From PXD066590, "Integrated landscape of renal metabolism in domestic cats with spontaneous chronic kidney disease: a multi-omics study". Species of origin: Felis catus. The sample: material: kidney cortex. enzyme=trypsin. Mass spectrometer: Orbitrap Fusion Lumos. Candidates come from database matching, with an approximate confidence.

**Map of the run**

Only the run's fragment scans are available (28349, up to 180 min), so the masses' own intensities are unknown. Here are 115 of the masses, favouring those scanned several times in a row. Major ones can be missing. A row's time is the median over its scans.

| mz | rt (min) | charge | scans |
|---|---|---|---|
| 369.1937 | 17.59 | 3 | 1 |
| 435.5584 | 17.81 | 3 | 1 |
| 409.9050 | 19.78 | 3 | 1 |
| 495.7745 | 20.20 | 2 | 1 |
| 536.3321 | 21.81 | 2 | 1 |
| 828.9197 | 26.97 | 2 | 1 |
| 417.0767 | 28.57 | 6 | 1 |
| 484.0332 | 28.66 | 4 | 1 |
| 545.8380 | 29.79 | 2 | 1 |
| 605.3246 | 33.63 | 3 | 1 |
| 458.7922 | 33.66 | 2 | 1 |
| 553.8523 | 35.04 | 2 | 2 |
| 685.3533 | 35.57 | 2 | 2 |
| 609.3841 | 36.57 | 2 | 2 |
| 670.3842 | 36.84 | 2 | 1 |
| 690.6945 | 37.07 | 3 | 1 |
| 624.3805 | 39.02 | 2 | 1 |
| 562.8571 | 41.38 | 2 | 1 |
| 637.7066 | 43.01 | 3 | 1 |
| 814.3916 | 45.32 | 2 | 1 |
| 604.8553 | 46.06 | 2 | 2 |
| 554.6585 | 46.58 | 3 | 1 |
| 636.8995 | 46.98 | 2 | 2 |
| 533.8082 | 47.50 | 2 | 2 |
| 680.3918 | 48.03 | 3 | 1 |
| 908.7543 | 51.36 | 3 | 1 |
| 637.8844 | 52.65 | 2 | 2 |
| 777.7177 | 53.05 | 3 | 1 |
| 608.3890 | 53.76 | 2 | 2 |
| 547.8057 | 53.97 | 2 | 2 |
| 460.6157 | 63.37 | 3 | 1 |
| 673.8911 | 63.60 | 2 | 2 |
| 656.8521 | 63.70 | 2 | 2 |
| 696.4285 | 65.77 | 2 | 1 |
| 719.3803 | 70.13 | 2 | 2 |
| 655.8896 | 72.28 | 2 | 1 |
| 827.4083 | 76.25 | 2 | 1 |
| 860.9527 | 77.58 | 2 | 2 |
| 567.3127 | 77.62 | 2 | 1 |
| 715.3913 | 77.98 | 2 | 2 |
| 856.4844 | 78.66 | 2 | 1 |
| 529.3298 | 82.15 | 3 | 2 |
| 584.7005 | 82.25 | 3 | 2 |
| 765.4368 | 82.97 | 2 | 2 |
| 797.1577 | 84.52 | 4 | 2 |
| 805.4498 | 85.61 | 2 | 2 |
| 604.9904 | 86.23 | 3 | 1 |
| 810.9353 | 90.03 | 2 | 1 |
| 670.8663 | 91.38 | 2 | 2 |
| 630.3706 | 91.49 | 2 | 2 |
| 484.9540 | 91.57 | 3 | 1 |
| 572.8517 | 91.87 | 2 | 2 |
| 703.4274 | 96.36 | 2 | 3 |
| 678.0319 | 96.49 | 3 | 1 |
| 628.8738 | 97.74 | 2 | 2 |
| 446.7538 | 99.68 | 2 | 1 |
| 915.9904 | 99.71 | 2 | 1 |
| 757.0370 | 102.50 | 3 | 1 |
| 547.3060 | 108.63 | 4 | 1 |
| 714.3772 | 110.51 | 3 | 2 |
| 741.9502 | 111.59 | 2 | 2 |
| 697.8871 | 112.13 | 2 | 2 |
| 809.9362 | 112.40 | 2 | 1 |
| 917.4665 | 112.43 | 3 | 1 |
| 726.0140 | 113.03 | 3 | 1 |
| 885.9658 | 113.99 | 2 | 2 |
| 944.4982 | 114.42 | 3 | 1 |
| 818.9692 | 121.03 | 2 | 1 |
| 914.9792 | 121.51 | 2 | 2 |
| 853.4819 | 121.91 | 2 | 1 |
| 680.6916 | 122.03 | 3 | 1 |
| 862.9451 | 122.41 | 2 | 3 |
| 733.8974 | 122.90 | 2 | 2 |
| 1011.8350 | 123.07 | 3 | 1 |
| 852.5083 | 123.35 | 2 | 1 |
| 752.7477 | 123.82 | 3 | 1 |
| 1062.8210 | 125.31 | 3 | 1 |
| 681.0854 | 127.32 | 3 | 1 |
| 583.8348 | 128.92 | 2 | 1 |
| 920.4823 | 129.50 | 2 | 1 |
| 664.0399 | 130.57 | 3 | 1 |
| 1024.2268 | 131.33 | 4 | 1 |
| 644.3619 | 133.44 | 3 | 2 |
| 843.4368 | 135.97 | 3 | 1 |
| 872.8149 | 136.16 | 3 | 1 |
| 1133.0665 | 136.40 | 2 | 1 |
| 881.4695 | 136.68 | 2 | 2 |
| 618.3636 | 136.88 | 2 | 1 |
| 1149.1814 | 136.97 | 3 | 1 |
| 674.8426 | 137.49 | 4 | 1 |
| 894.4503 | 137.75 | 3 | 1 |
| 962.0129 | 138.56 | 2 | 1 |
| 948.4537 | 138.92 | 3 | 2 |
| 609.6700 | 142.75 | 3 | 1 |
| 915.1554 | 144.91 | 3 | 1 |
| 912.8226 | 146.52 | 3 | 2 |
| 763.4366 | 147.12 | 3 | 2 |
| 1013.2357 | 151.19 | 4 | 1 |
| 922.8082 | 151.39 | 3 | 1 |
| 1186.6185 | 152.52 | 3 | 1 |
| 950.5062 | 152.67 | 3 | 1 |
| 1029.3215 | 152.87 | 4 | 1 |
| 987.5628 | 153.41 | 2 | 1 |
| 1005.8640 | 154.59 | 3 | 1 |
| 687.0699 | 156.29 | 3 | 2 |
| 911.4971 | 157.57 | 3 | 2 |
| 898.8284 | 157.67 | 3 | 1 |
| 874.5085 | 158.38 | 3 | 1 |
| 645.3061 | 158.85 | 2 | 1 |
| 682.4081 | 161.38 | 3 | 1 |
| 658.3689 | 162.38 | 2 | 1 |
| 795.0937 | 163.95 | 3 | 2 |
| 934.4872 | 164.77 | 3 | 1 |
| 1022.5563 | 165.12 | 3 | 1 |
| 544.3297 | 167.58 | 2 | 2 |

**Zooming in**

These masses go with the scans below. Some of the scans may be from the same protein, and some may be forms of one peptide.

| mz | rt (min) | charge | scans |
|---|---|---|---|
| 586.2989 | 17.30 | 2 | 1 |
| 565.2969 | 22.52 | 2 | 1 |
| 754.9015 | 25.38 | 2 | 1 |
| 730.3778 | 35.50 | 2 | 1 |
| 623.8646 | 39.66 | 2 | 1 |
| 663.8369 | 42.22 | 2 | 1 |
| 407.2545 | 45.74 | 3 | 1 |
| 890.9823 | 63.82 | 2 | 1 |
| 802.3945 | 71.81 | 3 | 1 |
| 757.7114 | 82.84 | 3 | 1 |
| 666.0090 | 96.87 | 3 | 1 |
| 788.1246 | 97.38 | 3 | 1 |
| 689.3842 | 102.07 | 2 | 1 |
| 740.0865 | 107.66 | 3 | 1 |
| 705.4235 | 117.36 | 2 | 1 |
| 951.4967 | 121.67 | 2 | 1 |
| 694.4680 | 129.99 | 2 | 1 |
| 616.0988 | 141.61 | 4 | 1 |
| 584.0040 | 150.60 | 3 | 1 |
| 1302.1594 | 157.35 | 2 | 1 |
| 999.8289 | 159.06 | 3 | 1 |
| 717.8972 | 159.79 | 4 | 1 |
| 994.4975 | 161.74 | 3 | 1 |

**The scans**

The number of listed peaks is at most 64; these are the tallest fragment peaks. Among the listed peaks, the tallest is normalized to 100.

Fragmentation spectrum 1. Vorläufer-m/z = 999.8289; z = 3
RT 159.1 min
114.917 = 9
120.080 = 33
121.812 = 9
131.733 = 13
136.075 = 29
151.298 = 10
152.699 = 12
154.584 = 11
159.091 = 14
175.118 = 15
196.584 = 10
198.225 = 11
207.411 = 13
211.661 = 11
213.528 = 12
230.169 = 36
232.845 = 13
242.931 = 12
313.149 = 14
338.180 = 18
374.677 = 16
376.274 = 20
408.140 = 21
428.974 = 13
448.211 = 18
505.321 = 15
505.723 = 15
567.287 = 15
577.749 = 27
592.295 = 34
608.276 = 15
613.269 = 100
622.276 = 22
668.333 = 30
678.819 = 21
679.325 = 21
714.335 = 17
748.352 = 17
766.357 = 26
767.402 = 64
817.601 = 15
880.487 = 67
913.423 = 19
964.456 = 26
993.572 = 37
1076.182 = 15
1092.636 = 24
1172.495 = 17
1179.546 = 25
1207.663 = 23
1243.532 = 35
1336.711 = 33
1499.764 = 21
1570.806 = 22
Peak identities:
Imm-F	120.080
Imm-Y	136.075
y1+	175.118
whole tag	230.169
y2+	338.180
internal YED	408.140
y4+	567.287
b4+	592.295
y5+	668.333
b5+	679.325
b6-H2O+	748.352
b6+	766.357
y6+	767.402
y7+	880.487
b7+	913.423
b8-CH4SO+	964.456
y8+	993.572
y9+	1092.636
b10+	1172.495
b11-CH4SO+	1179.546
y10+	1207.663
b11+	1243.532
y11+	1336.711
y12+	1499.764
y13+	1570.806
Call: [TMT6plex]-M[Oxidation]GSASSFDGSALAAYEDVLIVTTQYR
Reliability: secure, 99%

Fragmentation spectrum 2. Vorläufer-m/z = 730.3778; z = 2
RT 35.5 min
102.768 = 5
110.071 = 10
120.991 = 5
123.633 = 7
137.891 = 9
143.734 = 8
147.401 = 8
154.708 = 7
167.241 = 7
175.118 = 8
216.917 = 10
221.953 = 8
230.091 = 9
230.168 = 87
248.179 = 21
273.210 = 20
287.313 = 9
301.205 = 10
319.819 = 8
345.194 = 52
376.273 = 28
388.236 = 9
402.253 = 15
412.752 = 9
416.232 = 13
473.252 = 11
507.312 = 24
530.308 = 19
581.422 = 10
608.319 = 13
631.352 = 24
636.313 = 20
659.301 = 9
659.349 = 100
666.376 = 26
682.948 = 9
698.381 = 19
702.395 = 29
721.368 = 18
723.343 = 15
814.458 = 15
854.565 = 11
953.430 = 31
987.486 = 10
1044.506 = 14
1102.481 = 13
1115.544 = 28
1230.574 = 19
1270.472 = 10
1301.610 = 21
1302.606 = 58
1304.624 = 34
Peak identities:
whole tag	230.168
b1+	345.194
y1+	376.273
a2+	388.236
b2+	416.232
b3+	473.252
y2+	507.312
a4+	608.319
b4+	636.313
parent-H2O++	721.368
b5+	723.343
b7+	953.430
y6+	987.486
y7+	1044.506
y8+	1115.544
Call: [TMT6plex]-DAGYSTEMK[TMT6plex]
Reliability: secure, 99%

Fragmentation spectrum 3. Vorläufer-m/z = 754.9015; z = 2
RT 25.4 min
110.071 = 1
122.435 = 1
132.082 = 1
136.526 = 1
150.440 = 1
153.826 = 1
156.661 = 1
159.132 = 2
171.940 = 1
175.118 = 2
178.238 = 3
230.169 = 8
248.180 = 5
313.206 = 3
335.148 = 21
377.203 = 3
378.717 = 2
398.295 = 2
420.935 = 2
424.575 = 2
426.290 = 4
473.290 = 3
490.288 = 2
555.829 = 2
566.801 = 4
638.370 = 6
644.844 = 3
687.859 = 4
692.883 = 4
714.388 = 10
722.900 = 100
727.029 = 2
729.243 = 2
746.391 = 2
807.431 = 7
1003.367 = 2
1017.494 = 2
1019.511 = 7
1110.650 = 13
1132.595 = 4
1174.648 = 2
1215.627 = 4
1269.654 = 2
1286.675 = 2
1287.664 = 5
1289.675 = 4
Peak identities:
y1+	175.118
whole tag	230.169
y2+	335.148
b1+	377.203
b2-CH4SO+	426.290
b2+	490.288
y7++	566.801
b4-CH4SO+	638.370
parent-CH4SO++	722.900
parent-NH3++	746.391
y4+	807.431
y6+	1019.511
b6-CH4SO+	1110.650
y7+	1132.595
b6+	1174.648
Call: [TMT6plex]-M[Oxidation]LPDK[TMT6plex]DC[Carbamidomethyl]R
Reliability: secure, 99%

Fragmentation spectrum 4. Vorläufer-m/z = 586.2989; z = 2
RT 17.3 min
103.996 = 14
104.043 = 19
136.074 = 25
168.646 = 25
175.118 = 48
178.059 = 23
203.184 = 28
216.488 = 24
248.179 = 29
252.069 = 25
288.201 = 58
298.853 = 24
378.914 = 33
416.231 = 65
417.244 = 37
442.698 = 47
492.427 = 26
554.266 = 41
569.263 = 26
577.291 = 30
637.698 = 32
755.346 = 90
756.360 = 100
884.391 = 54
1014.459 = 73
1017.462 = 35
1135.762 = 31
Peak identities:
y1+	175.118
y2+	288.201
b2+	416.231
y3+	417.244
b6++	442.698
parent-H2O++	577.291
b5+	755.346
y6+	756.360
b6+	884.391
Call: [TMT6plex]-ADHSDEIR
Reliability: uncertain, 50%

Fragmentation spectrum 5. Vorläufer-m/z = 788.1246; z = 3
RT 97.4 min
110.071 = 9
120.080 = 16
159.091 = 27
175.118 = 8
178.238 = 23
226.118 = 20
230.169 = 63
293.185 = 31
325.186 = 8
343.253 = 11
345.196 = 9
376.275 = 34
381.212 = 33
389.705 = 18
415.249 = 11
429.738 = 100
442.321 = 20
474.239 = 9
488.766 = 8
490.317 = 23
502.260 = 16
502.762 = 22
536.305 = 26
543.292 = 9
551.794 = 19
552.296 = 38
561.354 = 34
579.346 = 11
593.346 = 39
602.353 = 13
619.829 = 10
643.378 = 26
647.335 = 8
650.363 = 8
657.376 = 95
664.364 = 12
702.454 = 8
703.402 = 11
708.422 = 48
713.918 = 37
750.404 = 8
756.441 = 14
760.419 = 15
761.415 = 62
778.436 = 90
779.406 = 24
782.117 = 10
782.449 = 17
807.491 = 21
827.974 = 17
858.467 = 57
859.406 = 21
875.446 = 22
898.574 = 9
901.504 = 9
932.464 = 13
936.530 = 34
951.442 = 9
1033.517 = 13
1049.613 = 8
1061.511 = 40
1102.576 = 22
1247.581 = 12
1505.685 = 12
Peak identities:
Imm-F	120.080
whole tag	230.169
b1+	345.196
y1+	376.275
y2+	490.317
y3+	561.354
b7++	593.346
b8++	657.376
b2+	702.454
y4+	708.422
b9++	713.918
b10++	778.436
parent-H2O+++	782.117
parent-NH3+++	782.449
y5+	807.491
b11++	827.974
b4+	898.574
b12++	901.504
y6+	936.530
y7+	1049.613
Call: [TMT6plex]-DK[TMT6plex]PVTGEQIEVFANK[TMT6plex]
Reliability: secure, 99%

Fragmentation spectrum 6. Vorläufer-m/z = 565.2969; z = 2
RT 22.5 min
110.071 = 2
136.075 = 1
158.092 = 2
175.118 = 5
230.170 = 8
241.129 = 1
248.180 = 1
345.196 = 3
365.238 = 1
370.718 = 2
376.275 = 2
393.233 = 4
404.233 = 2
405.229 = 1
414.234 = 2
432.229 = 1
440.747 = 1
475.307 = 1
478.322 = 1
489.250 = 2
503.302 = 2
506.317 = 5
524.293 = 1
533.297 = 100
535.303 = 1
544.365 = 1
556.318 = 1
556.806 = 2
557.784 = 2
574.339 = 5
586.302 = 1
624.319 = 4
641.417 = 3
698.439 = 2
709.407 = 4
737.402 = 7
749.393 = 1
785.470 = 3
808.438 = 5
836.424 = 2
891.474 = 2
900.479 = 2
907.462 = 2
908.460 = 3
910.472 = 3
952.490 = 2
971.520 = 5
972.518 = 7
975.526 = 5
Peak identities:
Imm-Y	136.075
y1-NH3+	158.092
y1+	175.118
whole tag	230.170
b2+	404.233
a3+	475.307
b3+	503.302
parent-CH4SO++	533.297
b4+	574.339
a5+	709.407
b5+	737.402
y7-CH4SO+	749.393
b6+	808.438
b7-CH4SO+	891.474
Call: [TMT6plex]-SSVAYAM[Oxidation]R
Reliability: probable, 90%

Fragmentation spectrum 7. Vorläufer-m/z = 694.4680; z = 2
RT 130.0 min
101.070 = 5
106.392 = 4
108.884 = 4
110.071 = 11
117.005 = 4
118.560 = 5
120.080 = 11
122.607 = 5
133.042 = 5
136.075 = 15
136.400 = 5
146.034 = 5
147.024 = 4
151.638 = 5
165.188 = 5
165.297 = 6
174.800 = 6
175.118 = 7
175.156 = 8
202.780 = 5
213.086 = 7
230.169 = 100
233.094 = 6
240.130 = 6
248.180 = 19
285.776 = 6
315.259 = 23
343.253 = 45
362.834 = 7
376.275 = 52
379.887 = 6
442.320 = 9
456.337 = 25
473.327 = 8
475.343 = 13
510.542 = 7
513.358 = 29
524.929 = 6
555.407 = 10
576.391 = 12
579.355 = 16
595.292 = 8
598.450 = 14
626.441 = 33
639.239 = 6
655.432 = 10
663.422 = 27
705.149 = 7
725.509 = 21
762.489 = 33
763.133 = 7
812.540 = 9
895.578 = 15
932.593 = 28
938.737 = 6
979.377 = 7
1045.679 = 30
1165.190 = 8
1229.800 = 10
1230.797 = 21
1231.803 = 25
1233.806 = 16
Peak identities:
whole tag	230.169
a1+	315.259
b1+	343.253
y1+	376.275
b2+	456.337
y2+	475.343
b3+	513.358
y3+	576.391
a4+	598.450
b4+	626.441
y4+	663.422
b5+	725.509
y5+	762.489
b6+	812.540
b7-H2O+	895.578
y7+	932.593
y8+	1045.679
Call: [TMT6plex]-LLGIVSTVK[TMT6plex]
Reliability: secure, 99%

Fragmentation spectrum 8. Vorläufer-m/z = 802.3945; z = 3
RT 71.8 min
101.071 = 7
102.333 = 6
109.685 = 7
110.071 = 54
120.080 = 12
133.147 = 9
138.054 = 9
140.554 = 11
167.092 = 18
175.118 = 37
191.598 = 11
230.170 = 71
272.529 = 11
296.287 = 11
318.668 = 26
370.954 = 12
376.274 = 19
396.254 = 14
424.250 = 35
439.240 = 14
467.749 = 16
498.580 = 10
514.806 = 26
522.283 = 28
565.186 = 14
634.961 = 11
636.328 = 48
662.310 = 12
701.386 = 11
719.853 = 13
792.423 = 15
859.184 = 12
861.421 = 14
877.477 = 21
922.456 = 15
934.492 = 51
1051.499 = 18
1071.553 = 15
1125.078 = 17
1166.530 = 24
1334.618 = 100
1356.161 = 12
Peak identities:
Imm-Q	101.071
Imm-H	110.071
Imm-F	120.080
y1+	175.118
whole tag	230.170
b4++	318.668
a2+	396.254
b2+	424.250
b6++	439.240
b7++	467.749
b4+	636.328
y6+	662.310
b6+	877.477
y8+	922.456
b7+	934.492
y9+	1051.499
b8+	1071.553
y10+	1166.530
y12+	1334.618
Call: [TMT6plex]-GHPDLQGHPADEIFESVGDR
Reliability: secure, 99%

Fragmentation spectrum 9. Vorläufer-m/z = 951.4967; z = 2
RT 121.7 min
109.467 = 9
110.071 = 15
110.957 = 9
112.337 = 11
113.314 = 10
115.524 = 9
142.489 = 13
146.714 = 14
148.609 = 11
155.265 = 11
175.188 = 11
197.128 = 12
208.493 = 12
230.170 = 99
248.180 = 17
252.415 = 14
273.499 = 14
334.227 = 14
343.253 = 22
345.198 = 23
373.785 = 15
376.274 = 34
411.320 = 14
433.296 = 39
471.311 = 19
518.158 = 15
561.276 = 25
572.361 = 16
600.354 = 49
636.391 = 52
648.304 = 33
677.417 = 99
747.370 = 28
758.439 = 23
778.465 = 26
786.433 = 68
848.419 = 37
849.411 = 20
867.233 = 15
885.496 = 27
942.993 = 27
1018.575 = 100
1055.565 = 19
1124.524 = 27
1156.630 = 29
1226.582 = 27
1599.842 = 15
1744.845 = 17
Peak identities:
whole tag	230.170
b1+	345.198
y1+	376.274
y2+	433.296
b3+	561.276
b4+	648.304
y4+	677.417
b5+	747.370
y5+	778.465
b6+	848.419
parent-NH3++	942.993
b8+	1124.524
Call: [TMT6plex]-DSESVTFETPFGK[TMT6plex]
Reliability: secure, 99%
Probably co-isolated: [TMT6plex]-IQEWVPPSTPYK[TMT6plex] [z=2] - b2+ 471.311, b3+ 600.354, y3+ 636.391, b4+ 786.433, b5+ 885.496, y7+ 1018.575

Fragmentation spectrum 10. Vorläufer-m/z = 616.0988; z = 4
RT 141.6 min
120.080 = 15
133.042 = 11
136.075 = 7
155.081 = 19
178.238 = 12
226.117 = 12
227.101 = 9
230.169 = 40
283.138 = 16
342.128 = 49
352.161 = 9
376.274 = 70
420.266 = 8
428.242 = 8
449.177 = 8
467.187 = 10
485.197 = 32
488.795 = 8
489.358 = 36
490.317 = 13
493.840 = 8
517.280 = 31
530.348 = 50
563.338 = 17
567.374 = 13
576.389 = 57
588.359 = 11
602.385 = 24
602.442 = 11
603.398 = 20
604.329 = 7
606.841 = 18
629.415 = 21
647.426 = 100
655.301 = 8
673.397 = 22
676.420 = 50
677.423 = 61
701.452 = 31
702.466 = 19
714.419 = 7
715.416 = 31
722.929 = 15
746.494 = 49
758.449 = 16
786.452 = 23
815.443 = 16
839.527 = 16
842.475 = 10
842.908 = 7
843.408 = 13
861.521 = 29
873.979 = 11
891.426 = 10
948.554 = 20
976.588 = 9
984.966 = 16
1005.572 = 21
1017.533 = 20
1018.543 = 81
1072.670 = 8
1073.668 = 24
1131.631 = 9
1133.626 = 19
Peak identities:
Imm-C(cam)	133.042
whole tag	230.169
y1+	376.274
y5++	420.266
y6++	488.795
y2+	490.317
b3+	517.280
y3+	603.398
y10++	673.397
y4+	702.466
y11-NH3++	714.419
b5+	715.416
y11++	722.929
y12++	758.449
b6+	786.452
y5+	839.527
y14++	873.979
y6+	976.588
Call: [TMT6plex]-GTEVVAC[Carbamidomethyl]AVNALAHHVLNK[TMT6plex]
Reliability: secure, 99%

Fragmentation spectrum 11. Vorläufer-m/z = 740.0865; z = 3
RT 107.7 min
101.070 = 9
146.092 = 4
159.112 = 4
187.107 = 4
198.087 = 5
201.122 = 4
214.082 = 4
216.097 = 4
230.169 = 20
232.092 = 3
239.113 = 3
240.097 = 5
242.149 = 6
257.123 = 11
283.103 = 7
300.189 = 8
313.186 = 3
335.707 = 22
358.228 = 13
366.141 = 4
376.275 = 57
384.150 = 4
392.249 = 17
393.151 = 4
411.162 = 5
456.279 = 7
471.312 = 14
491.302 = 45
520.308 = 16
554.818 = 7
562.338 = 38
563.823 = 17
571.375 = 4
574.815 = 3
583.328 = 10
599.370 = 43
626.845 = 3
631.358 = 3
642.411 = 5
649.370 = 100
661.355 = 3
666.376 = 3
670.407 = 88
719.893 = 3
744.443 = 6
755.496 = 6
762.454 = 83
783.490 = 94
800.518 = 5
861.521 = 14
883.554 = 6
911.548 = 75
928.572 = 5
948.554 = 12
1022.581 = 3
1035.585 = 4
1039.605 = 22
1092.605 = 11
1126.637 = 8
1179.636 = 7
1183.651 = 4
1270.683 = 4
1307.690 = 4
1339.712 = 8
Peak identities:
Imm-Q	101.070
internal SV-CO	159.112
internal SV	187.107
internal QS-H2O	198.087
internal LS	201.122
internal SGS-H2O	214.082
internal QS	216.097
whole tag	230.169
internal SGS	232.092
internal LQ	242.149
internal QQ	257.123
internal SVL	300.189
internal LQA	313.186
b1+	358.228
y1+	376.275
b2+	471.312
y2+	491.302
y3+	562.338
a3+	571.375
b3+	599.370
y4-H2O+	631.358
a4+	642.411
y4+	649.370
b4+	670.407
y5-H2O+	744.443
a5+	755.496
y5+	762.454
b5+	783.490
y6+	861.521
a6+	883.554
b6+	911.548
y7+	948.554
b7-NH3+	1022.581
y8+	1035.585
b7+	1039.605
y9+	1092.605
b8+	1126.637
y10+	1179.636
b9+	1183.651
b10+	1270.683
y11+	1307.690
b11-H2O+	1339.712
Call: [TMT6plex]-QLQALQQSGSSVLSADK[TMT6plex]
Reliability: secure, 99%

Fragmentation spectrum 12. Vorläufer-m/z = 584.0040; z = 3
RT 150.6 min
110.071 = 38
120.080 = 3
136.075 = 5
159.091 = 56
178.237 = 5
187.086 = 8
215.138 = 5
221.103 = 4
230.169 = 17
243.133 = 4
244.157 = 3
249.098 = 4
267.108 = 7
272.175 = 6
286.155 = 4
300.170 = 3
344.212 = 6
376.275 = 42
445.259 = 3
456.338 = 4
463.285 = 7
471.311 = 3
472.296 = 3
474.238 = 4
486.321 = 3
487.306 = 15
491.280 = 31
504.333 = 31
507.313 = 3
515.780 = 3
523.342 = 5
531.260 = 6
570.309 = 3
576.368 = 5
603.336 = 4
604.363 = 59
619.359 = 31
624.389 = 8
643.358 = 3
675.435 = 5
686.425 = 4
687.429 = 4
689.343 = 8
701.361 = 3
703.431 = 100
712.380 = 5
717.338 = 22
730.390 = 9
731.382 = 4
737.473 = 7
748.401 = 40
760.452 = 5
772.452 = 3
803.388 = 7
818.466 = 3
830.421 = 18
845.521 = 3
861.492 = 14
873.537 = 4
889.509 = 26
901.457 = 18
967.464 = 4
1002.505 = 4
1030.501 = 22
Peak identities:
Imm-F	120.080
Imm-W	159.091
internal LE-CO	215.138
whole tag	230.169
internal LE	243.133
y2-NH3++	244.157
internal WL-CO	272.175
internal VW	286.155
internal WL	300.170
b1+	344.212
y1+	376.275
a2+	463.285
y2-H2O+	486.321
y2-NH3+	487.306
b2+	491.280
y2+	504.333
a3+	576.368
b3+	604.363
y3+	619.359
a4+	675.435
b4+	703.431
y4-H2O+	730.390
y4+	748.401
y5+	861.492
b5+	889.509
Call: [TMT6plex]-NFIVWLEDQK[TMT6plex]
Reliability: secure, 99%

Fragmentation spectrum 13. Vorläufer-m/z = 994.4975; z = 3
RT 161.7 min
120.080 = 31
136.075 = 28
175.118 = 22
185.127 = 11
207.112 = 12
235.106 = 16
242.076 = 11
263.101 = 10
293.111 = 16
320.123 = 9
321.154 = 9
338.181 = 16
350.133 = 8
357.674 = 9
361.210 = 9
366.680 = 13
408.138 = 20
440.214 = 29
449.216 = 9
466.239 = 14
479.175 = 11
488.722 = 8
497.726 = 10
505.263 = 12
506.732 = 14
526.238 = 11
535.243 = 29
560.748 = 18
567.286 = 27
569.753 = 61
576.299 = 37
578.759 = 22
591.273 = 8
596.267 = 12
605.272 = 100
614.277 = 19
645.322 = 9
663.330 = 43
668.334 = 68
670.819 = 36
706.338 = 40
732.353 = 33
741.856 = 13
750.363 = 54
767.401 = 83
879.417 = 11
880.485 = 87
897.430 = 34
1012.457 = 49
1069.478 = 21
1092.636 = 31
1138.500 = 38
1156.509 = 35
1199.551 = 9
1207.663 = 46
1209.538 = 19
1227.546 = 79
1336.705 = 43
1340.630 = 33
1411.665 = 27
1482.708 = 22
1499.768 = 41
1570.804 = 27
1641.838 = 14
Relative to scan 1, this peptide measures about 15.99 Da lighter. Recurring here: that scan's y5+, y6+, y7+, y9+, y10+, y11+, y12+ and y13+. Moved by the same mass: scan 1's b4+ to 576.299, b5+ to 663.330, b6+ to 750.363, b7+ to 897.430, b10+ to 1156.509.
Peak identities:
Imm-F	120.080
Imm-Y	136.075
y1+	175.118
internal AL	185.127
internal SF-CO	207.112
internal SF	235.106
internal FD	263.101
internal YE	293.111
internal FDG	320.123
y2-NH3+	321.154
y2+	338.181
internal SFD	350.133
b1+	361.210
internal YED	408.138
y3-NH3+	449.216
y3+	466.239
internal AYED	479.175
b3+	505.263
y4+	567.286
b4+	576.299
b5-H2O+	645.322
b5+	663.330
y5+	668.334
b6-H2O+	732.353
b6+	750.363
y6+	767.401
b7-H2O+	879.417
y7+	880.485
b7+	897.430
b8+	1012.457
b9+	1069.478
y9+	1092.636
b10-H2O+	1138.500
b10+	1156.509
a11+	1199.551
y10+	1207.663
b11-H2O+	1209.538
b11+	1227.546
y11+	1336.705
b12+	1340.630
b13+	1411.665
b14+	1482.708
y12+	1499.768
y13+	1570.804
y14+	1641.838
Call: [TMT6plex]-MGSASSFDGSALAAYEDVLIVTTQYR
Reliability: secure, 99%

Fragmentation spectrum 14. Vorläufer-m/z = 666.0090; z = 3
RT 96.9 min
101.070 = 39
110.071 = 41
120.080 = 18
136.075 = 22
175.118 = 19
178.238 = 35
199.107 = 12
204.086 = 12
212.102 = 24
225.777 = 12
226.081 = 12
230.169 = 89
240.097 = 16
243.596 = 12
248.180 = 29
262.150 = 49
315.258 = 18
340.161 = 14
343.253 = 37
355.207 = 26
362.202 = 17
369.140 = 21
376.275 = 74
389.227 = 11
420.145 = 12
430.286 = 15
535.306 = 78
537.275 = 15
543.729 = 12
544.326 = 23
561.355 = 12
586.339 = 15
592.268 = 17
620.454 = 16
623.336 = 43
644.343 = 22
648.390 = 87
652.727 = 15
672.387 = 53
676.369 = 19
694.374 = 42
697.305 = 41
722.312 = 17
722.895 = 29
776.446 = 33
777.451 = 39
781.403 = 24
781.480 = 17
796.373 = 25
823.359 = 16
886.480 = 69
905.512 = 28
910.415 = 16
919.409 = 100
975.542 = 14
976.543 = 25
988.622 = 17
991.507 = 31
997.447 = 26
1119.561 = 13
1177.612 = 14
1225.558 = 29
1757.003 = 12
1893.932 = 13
Peak identities:
Imm-Q	101.070
Imm-Y	136.075
y1+	175.118
whole tag	230.169
a1+	315.258
b1+	343.253
b2+	430.286
y4+	537.275
b3+	544.326
b4+	672.387
y5+	697.305
y6+	796.373
b6+	886.480
y7+	910.415
y8+	997.447
y10+	1225.558
Call: [TMT6plex]-ISNQVDLSNVC[Carbamidomethyl]AQYR
Reliability: secure, 99%
Probably co-isolated: [TMT6plex]-FSALQQAVPTENTDSR [z=3] - y2+ 262.150, b3+ 535.306, y5+ 592.268, b4+ 648.390, b5+ 776.446, y8+ 919.409, b7+ 975.542

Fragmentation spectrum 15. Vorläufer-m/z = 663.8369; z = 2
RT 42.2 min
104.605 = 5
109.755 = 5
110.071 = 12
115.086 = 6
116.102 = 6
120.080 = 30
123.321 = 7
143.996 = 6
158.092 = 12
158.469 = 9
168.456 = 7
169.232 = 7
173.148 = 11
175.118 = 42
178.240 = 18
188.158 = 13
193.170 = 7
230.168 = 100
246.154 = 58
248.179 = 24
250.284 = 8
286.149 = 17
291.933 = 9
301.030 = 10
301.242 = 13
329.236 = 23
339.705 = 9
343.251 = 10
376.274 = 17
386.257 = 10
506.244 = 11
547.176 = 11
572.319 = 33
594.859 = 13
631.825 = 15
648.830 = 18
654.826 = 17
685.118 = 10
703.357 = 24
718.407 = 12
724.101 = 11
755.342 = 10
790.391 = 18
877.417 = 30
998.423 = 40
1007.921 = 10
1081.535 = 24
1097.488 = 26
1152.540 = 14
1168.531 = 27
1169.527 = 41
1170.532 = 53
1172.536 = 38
Peak identities:
Imm-F	120.080
y1-NH3+	158.092
y1+	175.118
whole tag	230.168
y2-NH3+	286.149
a1+	301.242
b1+	329.236
b3+	572.319
parent-H2O++	654.826
b4+	703.357
y6+	755.342
b5+	790.391
b6+	877.417
y8+	998.423
b8+	1152.540
Call: [TMT6plex]-VNEMSSFQR
Reliability: secure, 99%

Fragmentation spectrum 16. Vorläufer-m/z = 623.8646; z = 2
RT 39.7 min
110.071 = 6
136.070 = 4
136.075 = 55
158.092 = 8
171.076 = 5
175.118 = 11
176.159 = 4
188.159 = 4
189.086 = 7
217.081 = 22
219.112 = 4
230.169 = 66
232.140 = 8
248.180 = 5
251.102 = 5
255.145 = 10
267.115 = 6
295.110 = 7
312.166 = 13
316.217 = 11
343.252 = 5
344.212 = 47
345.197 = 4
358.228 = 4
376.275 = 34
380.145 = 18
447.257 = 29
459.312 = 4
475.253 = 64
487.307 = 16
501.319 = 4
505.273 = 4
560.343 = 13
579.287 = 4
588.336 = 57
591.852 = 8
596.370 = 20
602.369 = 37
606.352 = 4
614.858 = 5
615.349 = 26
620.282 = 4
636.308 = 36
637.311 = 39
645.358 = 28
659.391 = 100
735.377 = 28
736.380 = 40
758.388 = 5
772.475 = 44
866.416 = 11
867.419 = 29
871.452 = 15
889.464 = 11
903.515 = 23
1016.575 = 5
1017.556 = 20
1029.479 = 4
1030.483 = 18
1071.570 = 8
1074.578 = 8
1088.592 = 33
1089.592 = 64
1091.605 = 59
Peak identities:
whole tag	230.169
a1+	316.217
b1+	344.212
y1+	376.275
a2+	447.257
b2+	475.253
y2-H2O+	487.307
a3+	560.343
b3+	588.336
y3+	602.369
parent-H2O++	614.858
parent-NH3++	615.349
b4+	645.358
y4+	659.391
y5+	772.475
b6+	871.452
y6+	903.515
Call: [TMT6plex]-NMIGPEK[TMT6plex]
Reliability: probable, 90%

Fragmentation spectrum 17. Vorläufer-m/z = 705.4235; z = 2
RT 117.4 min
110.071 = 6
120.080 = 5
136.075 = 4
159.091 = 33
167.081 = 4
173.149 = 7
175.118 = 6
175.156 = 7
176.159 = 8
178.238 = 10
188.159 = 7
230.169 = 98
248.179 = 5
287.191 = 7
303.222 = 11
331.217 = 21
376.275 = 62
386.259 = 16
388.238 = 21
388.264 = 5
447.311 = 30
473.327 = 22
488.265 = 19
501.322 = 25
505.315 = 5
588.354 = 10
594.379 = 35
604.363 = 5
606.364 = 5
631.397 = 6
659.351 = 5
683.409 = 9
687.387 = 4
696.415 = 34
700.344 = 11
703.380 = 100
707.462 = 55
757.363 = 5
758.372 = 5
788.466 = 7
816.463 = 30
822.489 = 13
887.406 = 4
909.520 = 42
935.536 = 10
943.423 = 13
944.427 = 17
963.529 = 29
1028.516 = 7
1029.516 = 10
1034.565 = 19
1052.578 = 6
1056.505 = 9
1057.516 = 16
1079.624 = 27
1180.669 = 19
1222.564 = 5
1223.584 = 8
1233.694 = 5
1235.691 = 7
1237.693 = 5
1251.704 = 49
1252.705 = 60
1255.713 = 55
Peak identities:
Imm-F	120.080
whole tag	230.169
a1+	303.222
b1+	331.217
y1+	376.275
b2+	388.238
y2+	447.311
a3+	473.327
b3+	501.322
b4+	588.354
y3+	594.379
parent-H2O++	696.415
b5+	703.380
y4+	707.462
a6+	788.466
b6+	816.463
y5+	822.489
y6+	909.520
a7+	935.536
b7+	963.529
b8+	1034.565
y8+	1079.624
Call: [TMT6plex]-TGISDIFAK[TMT6plex]
Reliability: secure, 99%

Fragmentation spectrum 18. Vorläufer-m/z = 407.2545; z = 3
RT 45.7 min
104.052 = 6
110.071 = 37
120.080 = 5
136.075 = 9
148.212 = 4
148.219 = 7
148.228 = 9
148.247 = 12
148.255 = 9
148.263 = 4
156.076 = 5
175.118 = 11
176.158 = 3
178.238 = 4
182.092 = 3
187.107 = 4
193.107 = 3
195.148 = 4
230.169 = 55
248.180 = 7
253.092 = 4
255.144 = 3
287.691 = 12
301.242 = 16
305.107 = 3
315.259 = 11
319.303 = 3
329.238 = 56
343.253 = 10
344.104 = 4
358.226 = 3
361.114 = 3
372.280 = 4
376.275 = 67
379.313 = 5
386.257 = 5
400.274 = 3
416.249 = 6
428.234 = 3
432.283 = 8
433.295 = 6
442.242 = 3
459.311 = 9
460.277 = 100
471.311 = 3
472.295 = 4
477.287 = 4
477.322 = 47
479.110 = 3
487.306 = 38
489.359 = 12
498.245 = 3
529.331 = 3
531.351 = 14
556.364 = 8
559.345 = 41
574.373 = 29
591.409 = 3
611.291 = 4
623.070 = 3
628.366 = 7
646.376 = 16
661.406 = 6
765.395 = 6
Peak identities:
Imm-M	104.052
internal VS	187.107
whole tag	230.169
y3++	287.691
a1+	301.242
b1+	329.238
y1+	376.275
a2+	432.283
y2-H2O+	459.311
b2+	460.277
y2+	477.322
a3+	531.351
y3-H2O+	556.364
b3+	559.345
y3+	574.373
b4-H2O+	628.366
b4+	646.376
y4+	661.406
Call: [TMT6plex]-VMVSPTK[TMT6plex]
Reliability: secure, 99%

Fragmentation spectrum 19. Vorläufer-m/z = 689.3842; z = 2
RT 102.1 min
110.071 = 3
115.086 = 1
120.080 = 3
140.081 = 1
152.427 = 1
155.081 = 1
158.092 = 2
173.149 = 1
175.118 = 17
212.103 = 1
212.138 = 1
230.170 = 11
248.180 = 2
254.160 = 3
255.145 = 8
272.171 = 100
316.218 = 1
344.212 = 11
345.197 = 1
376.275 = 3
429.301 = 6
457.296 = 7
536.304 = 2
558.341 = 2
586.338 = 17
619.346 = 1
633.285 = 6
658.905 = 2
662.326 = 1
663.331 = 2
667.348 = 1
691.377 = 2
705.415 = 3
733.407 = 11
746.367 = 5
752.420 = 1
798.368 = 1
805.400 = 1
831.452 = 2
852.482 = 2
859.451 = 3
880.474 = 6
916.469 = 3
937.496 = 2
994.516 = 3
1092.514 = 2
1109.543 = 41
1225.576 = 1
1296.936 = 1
Peak identities: no ion series assigned
Call: unassigned

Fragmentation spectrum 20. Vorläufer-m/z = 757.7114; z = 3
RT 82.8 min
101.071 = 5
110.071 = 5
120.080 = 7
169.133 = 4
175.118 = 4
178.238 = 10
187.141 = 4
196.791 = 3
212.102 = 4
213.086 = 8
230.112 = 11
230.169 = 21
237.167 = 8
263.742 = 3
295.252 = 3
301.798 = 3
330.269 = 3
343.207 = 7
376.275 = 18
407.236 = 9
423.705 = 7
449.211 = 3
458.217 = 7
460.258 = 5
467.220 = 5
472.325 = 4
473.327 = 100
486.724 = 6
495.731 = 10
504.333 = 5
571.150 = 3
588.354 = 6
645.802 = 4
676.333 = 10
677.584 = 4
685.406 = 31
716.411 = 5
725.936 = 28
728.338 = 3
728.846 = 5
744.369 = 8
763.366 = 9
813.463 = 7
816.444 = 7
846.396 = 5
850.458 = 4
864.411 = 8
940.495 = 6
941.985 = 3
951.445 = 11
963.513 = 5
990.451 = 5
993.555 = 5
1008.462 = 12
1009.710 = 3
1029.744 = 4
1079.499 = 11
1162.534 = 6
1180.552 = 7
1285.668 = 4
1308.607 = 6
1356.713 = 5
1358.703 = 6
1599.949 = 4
Peak identities:
Imm-Q	101.071
Imm-F	120.080
internal TQ-H2O	212.102
internal PD	213.086
internal TQ	230.112
whole tag	230.169
y2++	237.167
y4++	343.207
y1+	376.275
b2+	460.258
y2+	473.327
y3+	588.354
b4+	676.333
y4+	685.406
b5+	763.366
y5+	816.444
b6-H2O+	846.396
b6+	864.411
b7+	951.445
y6+	963.513
b8-H2O+	990.451
b8+	1008.462
b9+	1079.499
b10-H2O+	1162.534
b10+	1180.552
b11+	1308.607
Call: [TMT6plex]-TESESTSGATQFMPDPK[TMT6plex]
Reliability: secure, 99%

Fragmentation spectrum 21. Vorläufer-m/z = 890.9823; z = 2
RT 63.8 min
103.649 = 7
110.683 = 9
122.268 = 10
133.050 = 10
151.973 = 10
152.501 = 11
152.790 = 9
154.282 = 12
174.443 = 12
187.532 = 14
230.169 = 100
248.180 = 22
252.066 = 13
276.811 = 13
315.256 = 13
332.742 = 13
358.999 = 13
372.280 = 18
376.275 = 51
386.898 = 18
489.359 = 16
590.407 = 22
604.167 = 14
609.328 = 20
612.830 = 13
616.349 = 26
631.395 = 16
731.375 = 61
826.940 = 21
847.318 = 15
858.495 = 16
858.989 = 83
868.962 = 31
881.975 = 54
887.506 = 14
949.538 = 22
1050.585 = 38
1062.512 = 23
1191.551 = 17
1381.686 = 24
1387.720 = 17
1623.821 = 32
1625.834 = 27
Peak identities:
whole tag	230.169
a2+	372.280
y1+	376.275
y2+	489.359
y3+	590.407
b4+	616.349
b5+	731.375
parent-H2O++	881.975
y6+	949.538
y7+	1050.585
b8+	1062.512
b9+	1191.551
y10+	1381.686
Call: [TMT6plex]-GLSEDTTEETLK[TMT6plex]
Reliability: secure, 99%

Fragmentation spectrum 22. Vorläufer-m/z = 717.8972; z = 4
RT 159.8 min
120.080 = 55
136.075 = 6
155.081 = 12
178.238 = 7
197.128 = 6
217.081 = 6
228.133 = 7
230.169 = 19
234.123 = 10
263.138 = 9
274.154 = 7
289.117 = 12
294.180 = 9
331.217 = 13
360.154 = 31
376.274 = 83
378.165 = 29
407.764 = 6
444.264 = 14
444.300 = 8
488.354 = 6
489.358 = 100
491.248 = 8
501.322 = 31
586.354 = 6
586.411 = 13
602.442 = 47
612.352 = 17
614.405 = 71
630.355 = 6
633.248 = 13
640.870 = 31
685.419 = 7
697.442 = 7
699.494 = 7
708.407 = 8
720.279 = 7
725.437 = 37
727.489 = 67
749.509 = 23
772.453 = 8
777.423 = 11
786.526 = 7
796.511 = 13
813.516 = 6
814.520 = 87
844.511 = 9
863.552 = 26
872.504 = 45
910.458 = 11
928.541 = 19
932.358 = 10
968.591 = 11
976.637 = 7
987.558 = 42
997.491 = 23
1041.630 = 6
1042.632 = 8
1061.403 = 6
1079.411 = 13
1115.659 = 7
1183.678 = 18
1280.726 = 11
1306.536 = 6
Peak identities:
Imm-F	120.080
internal PG	155.081
internal SE	217.081
internal IN	228.133
whole tag	230.169
b1+	331.217
y1+	376.274
b2+	444.300
y2+	489.358
b3+	501.322
a4+	586.411
y3+	602.442
b4+	614.405
internal PGFSED	633.248
a5+	699.494
b5+	727.489
y4+	749.509
a6+	786.526
b6-H2O+	796.511
b6+	814.520
y5+	863.552
b8+	968.591
y6+	976.637
b9+	1115.659
Call: [TMT6plex]-TIGLLSPGFSEDSETEINFLLK[TMT6plex]
Reliability: secure, 99%
Probably co-isolated: [TMT6plex]-VDPALFPPVPLFTAVPSR [z=3] - b2+ 444.264, b4+ 612.352, y6+ 630.355, b5+ 725.437, y7+ 777.423, b6+ 872.504, y9+ 987.558, y11+ 1183.678, y12+ 1280.726

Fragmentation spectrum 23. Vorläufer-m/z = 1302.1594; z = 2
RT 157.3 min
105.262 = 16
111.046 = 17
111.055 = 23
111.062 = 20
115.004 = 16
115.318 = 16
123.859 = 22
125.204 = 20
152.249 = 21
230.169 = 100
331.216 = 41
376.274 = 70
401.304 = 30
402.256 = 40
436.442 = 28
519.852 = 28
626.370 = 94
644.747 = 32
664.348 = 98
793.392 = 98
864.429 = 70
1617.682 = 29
Peak identities:
whole tag	230.169
b1+	331.216
y1+	376.274
b2+	402.256
y3+	626.370
b4+	664.348
b5+	793.392
b6+	864.429
Call: [TMT6plex]-TAFDEAIAELDTLNEDSYK[TMT6plex]
Reliability: probable, 90%

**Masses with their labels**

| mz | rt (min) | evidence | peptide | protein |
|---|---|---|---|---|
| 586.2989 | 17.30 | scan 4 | [TMT6plex]-ADHSDEIR (uncertain) | CES5A, if the peptide is right |
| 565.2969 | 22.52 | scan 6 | [TMT6plex]-SSVAYAM[Oxidation]R | ACE2 |
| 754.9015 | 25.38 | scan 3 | [TMT6plex]-M[Oxidation]LPDK[TMT6plex]DC[Carbamidomethyl]R | MANF |
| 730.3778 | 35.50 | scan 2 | [TMT6plex]-DAGYSTEMK[TMT6plex] | ENOSF1 |
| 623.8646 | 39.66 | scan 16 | [TMT6plex]-NMIGPEK[TMT6plex] | ENOSF1 |
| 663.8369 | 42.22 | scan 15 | [TMT6plex]-VNEMSSFQR | ACSL3 |
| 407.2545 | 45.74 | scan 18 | [TMT6plex]-VMVSPTK[TMT6plex] | NCL |
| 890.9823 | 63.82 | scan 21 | [TMT6plex]-GLSEDTTEETLK[TMT6plex] | NCL |
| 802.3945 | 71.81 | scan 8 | [TMT6plex]-GHPDLQGHPADEIFESVGDR | LMAN1 |
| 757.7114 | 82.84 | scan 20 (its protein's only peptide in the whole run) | [TMT6plex]-TESESTSGATQFMPDPK[TMT6plex] | APOOL (rests on one peptide) |
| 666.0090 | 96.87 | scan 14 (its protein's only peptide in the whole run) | [TMT6plex]-ISNQVDLSNVC[Carbamidomethyl]AQYR | NUP155 (rests on one peptide) |
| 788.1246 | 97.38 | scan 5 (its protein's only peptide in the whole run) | [TMT6plex]-DK[TMT6plex]PVTGEQIEVFANK[TMT6plex] | THOC1 (rests on one peptide) |
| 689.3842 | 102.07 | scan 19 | no label | - |
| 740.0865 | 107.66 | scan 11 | [TMT6plex]-QLQALQQSGSSVLSADK[TMT6plex] | ACE2 |
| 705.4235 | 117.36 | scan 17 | [TMT6plex]-TGISDIFAK[TMT6plex] | NCL |
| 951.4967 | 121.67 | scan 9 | [TMT6plex]-DSESVTFETPFGK[TMT6plex] | VNN1 |
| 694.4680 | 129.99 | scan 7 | [TMT6plex]-LLGIVSTVK[TMT6plex] | HEXB |
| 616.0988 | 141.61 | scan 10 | [TMT6plex]-GTEVVAC[Carbamidomethyl]AVNALAHHVLNK[TMT6plex] | ENOSF1 |
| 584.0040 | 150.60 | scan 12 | [TMT6plex]-NFIVWLEDQK[TMT6plex] | RTRAF |
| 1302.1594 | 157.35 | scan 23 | [TMT6plex]-TAFDEAIAELDTLNEDSYK[TMT6plex] | YWHAB |
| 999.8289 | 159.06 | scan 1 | [TMT6plex]-M[Oxidation]GSASSFDGSALAAYEDVLIVTTQYR | CES5A |
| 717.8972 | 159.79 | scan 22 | [TMT6plex]-TIGLLSPGFSEDSETEINFLLK[TMT6plex] | ACE2 |
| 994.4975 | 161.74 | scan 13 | [TMT6plex]-MGSASSFDGSALAAYEDVLIVTTQYR | CES5A |

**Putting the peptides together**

- Scans 2, 10 and 16: 3 peptides of L-fuconate dehydratase (ENOSF1, A0ABI7WES6). These scans cover residues 61-79, 239-245 and 411-419 of its 443 residues.
- Scans 6, 11 and 22: 3 peptides of Angiotensin-converting enzyme 2 (ACE2, Q56H28). These scans cover residues 96-112, 420-441 and 645-652 of its 805 residues.
- Scans 17, 18 and 21: 3 peptides of Nucleolin (NCL, A0ABI7ZIZ4). These scans cover residues 103-109, 369-377 and 622-633 of its 754 residues.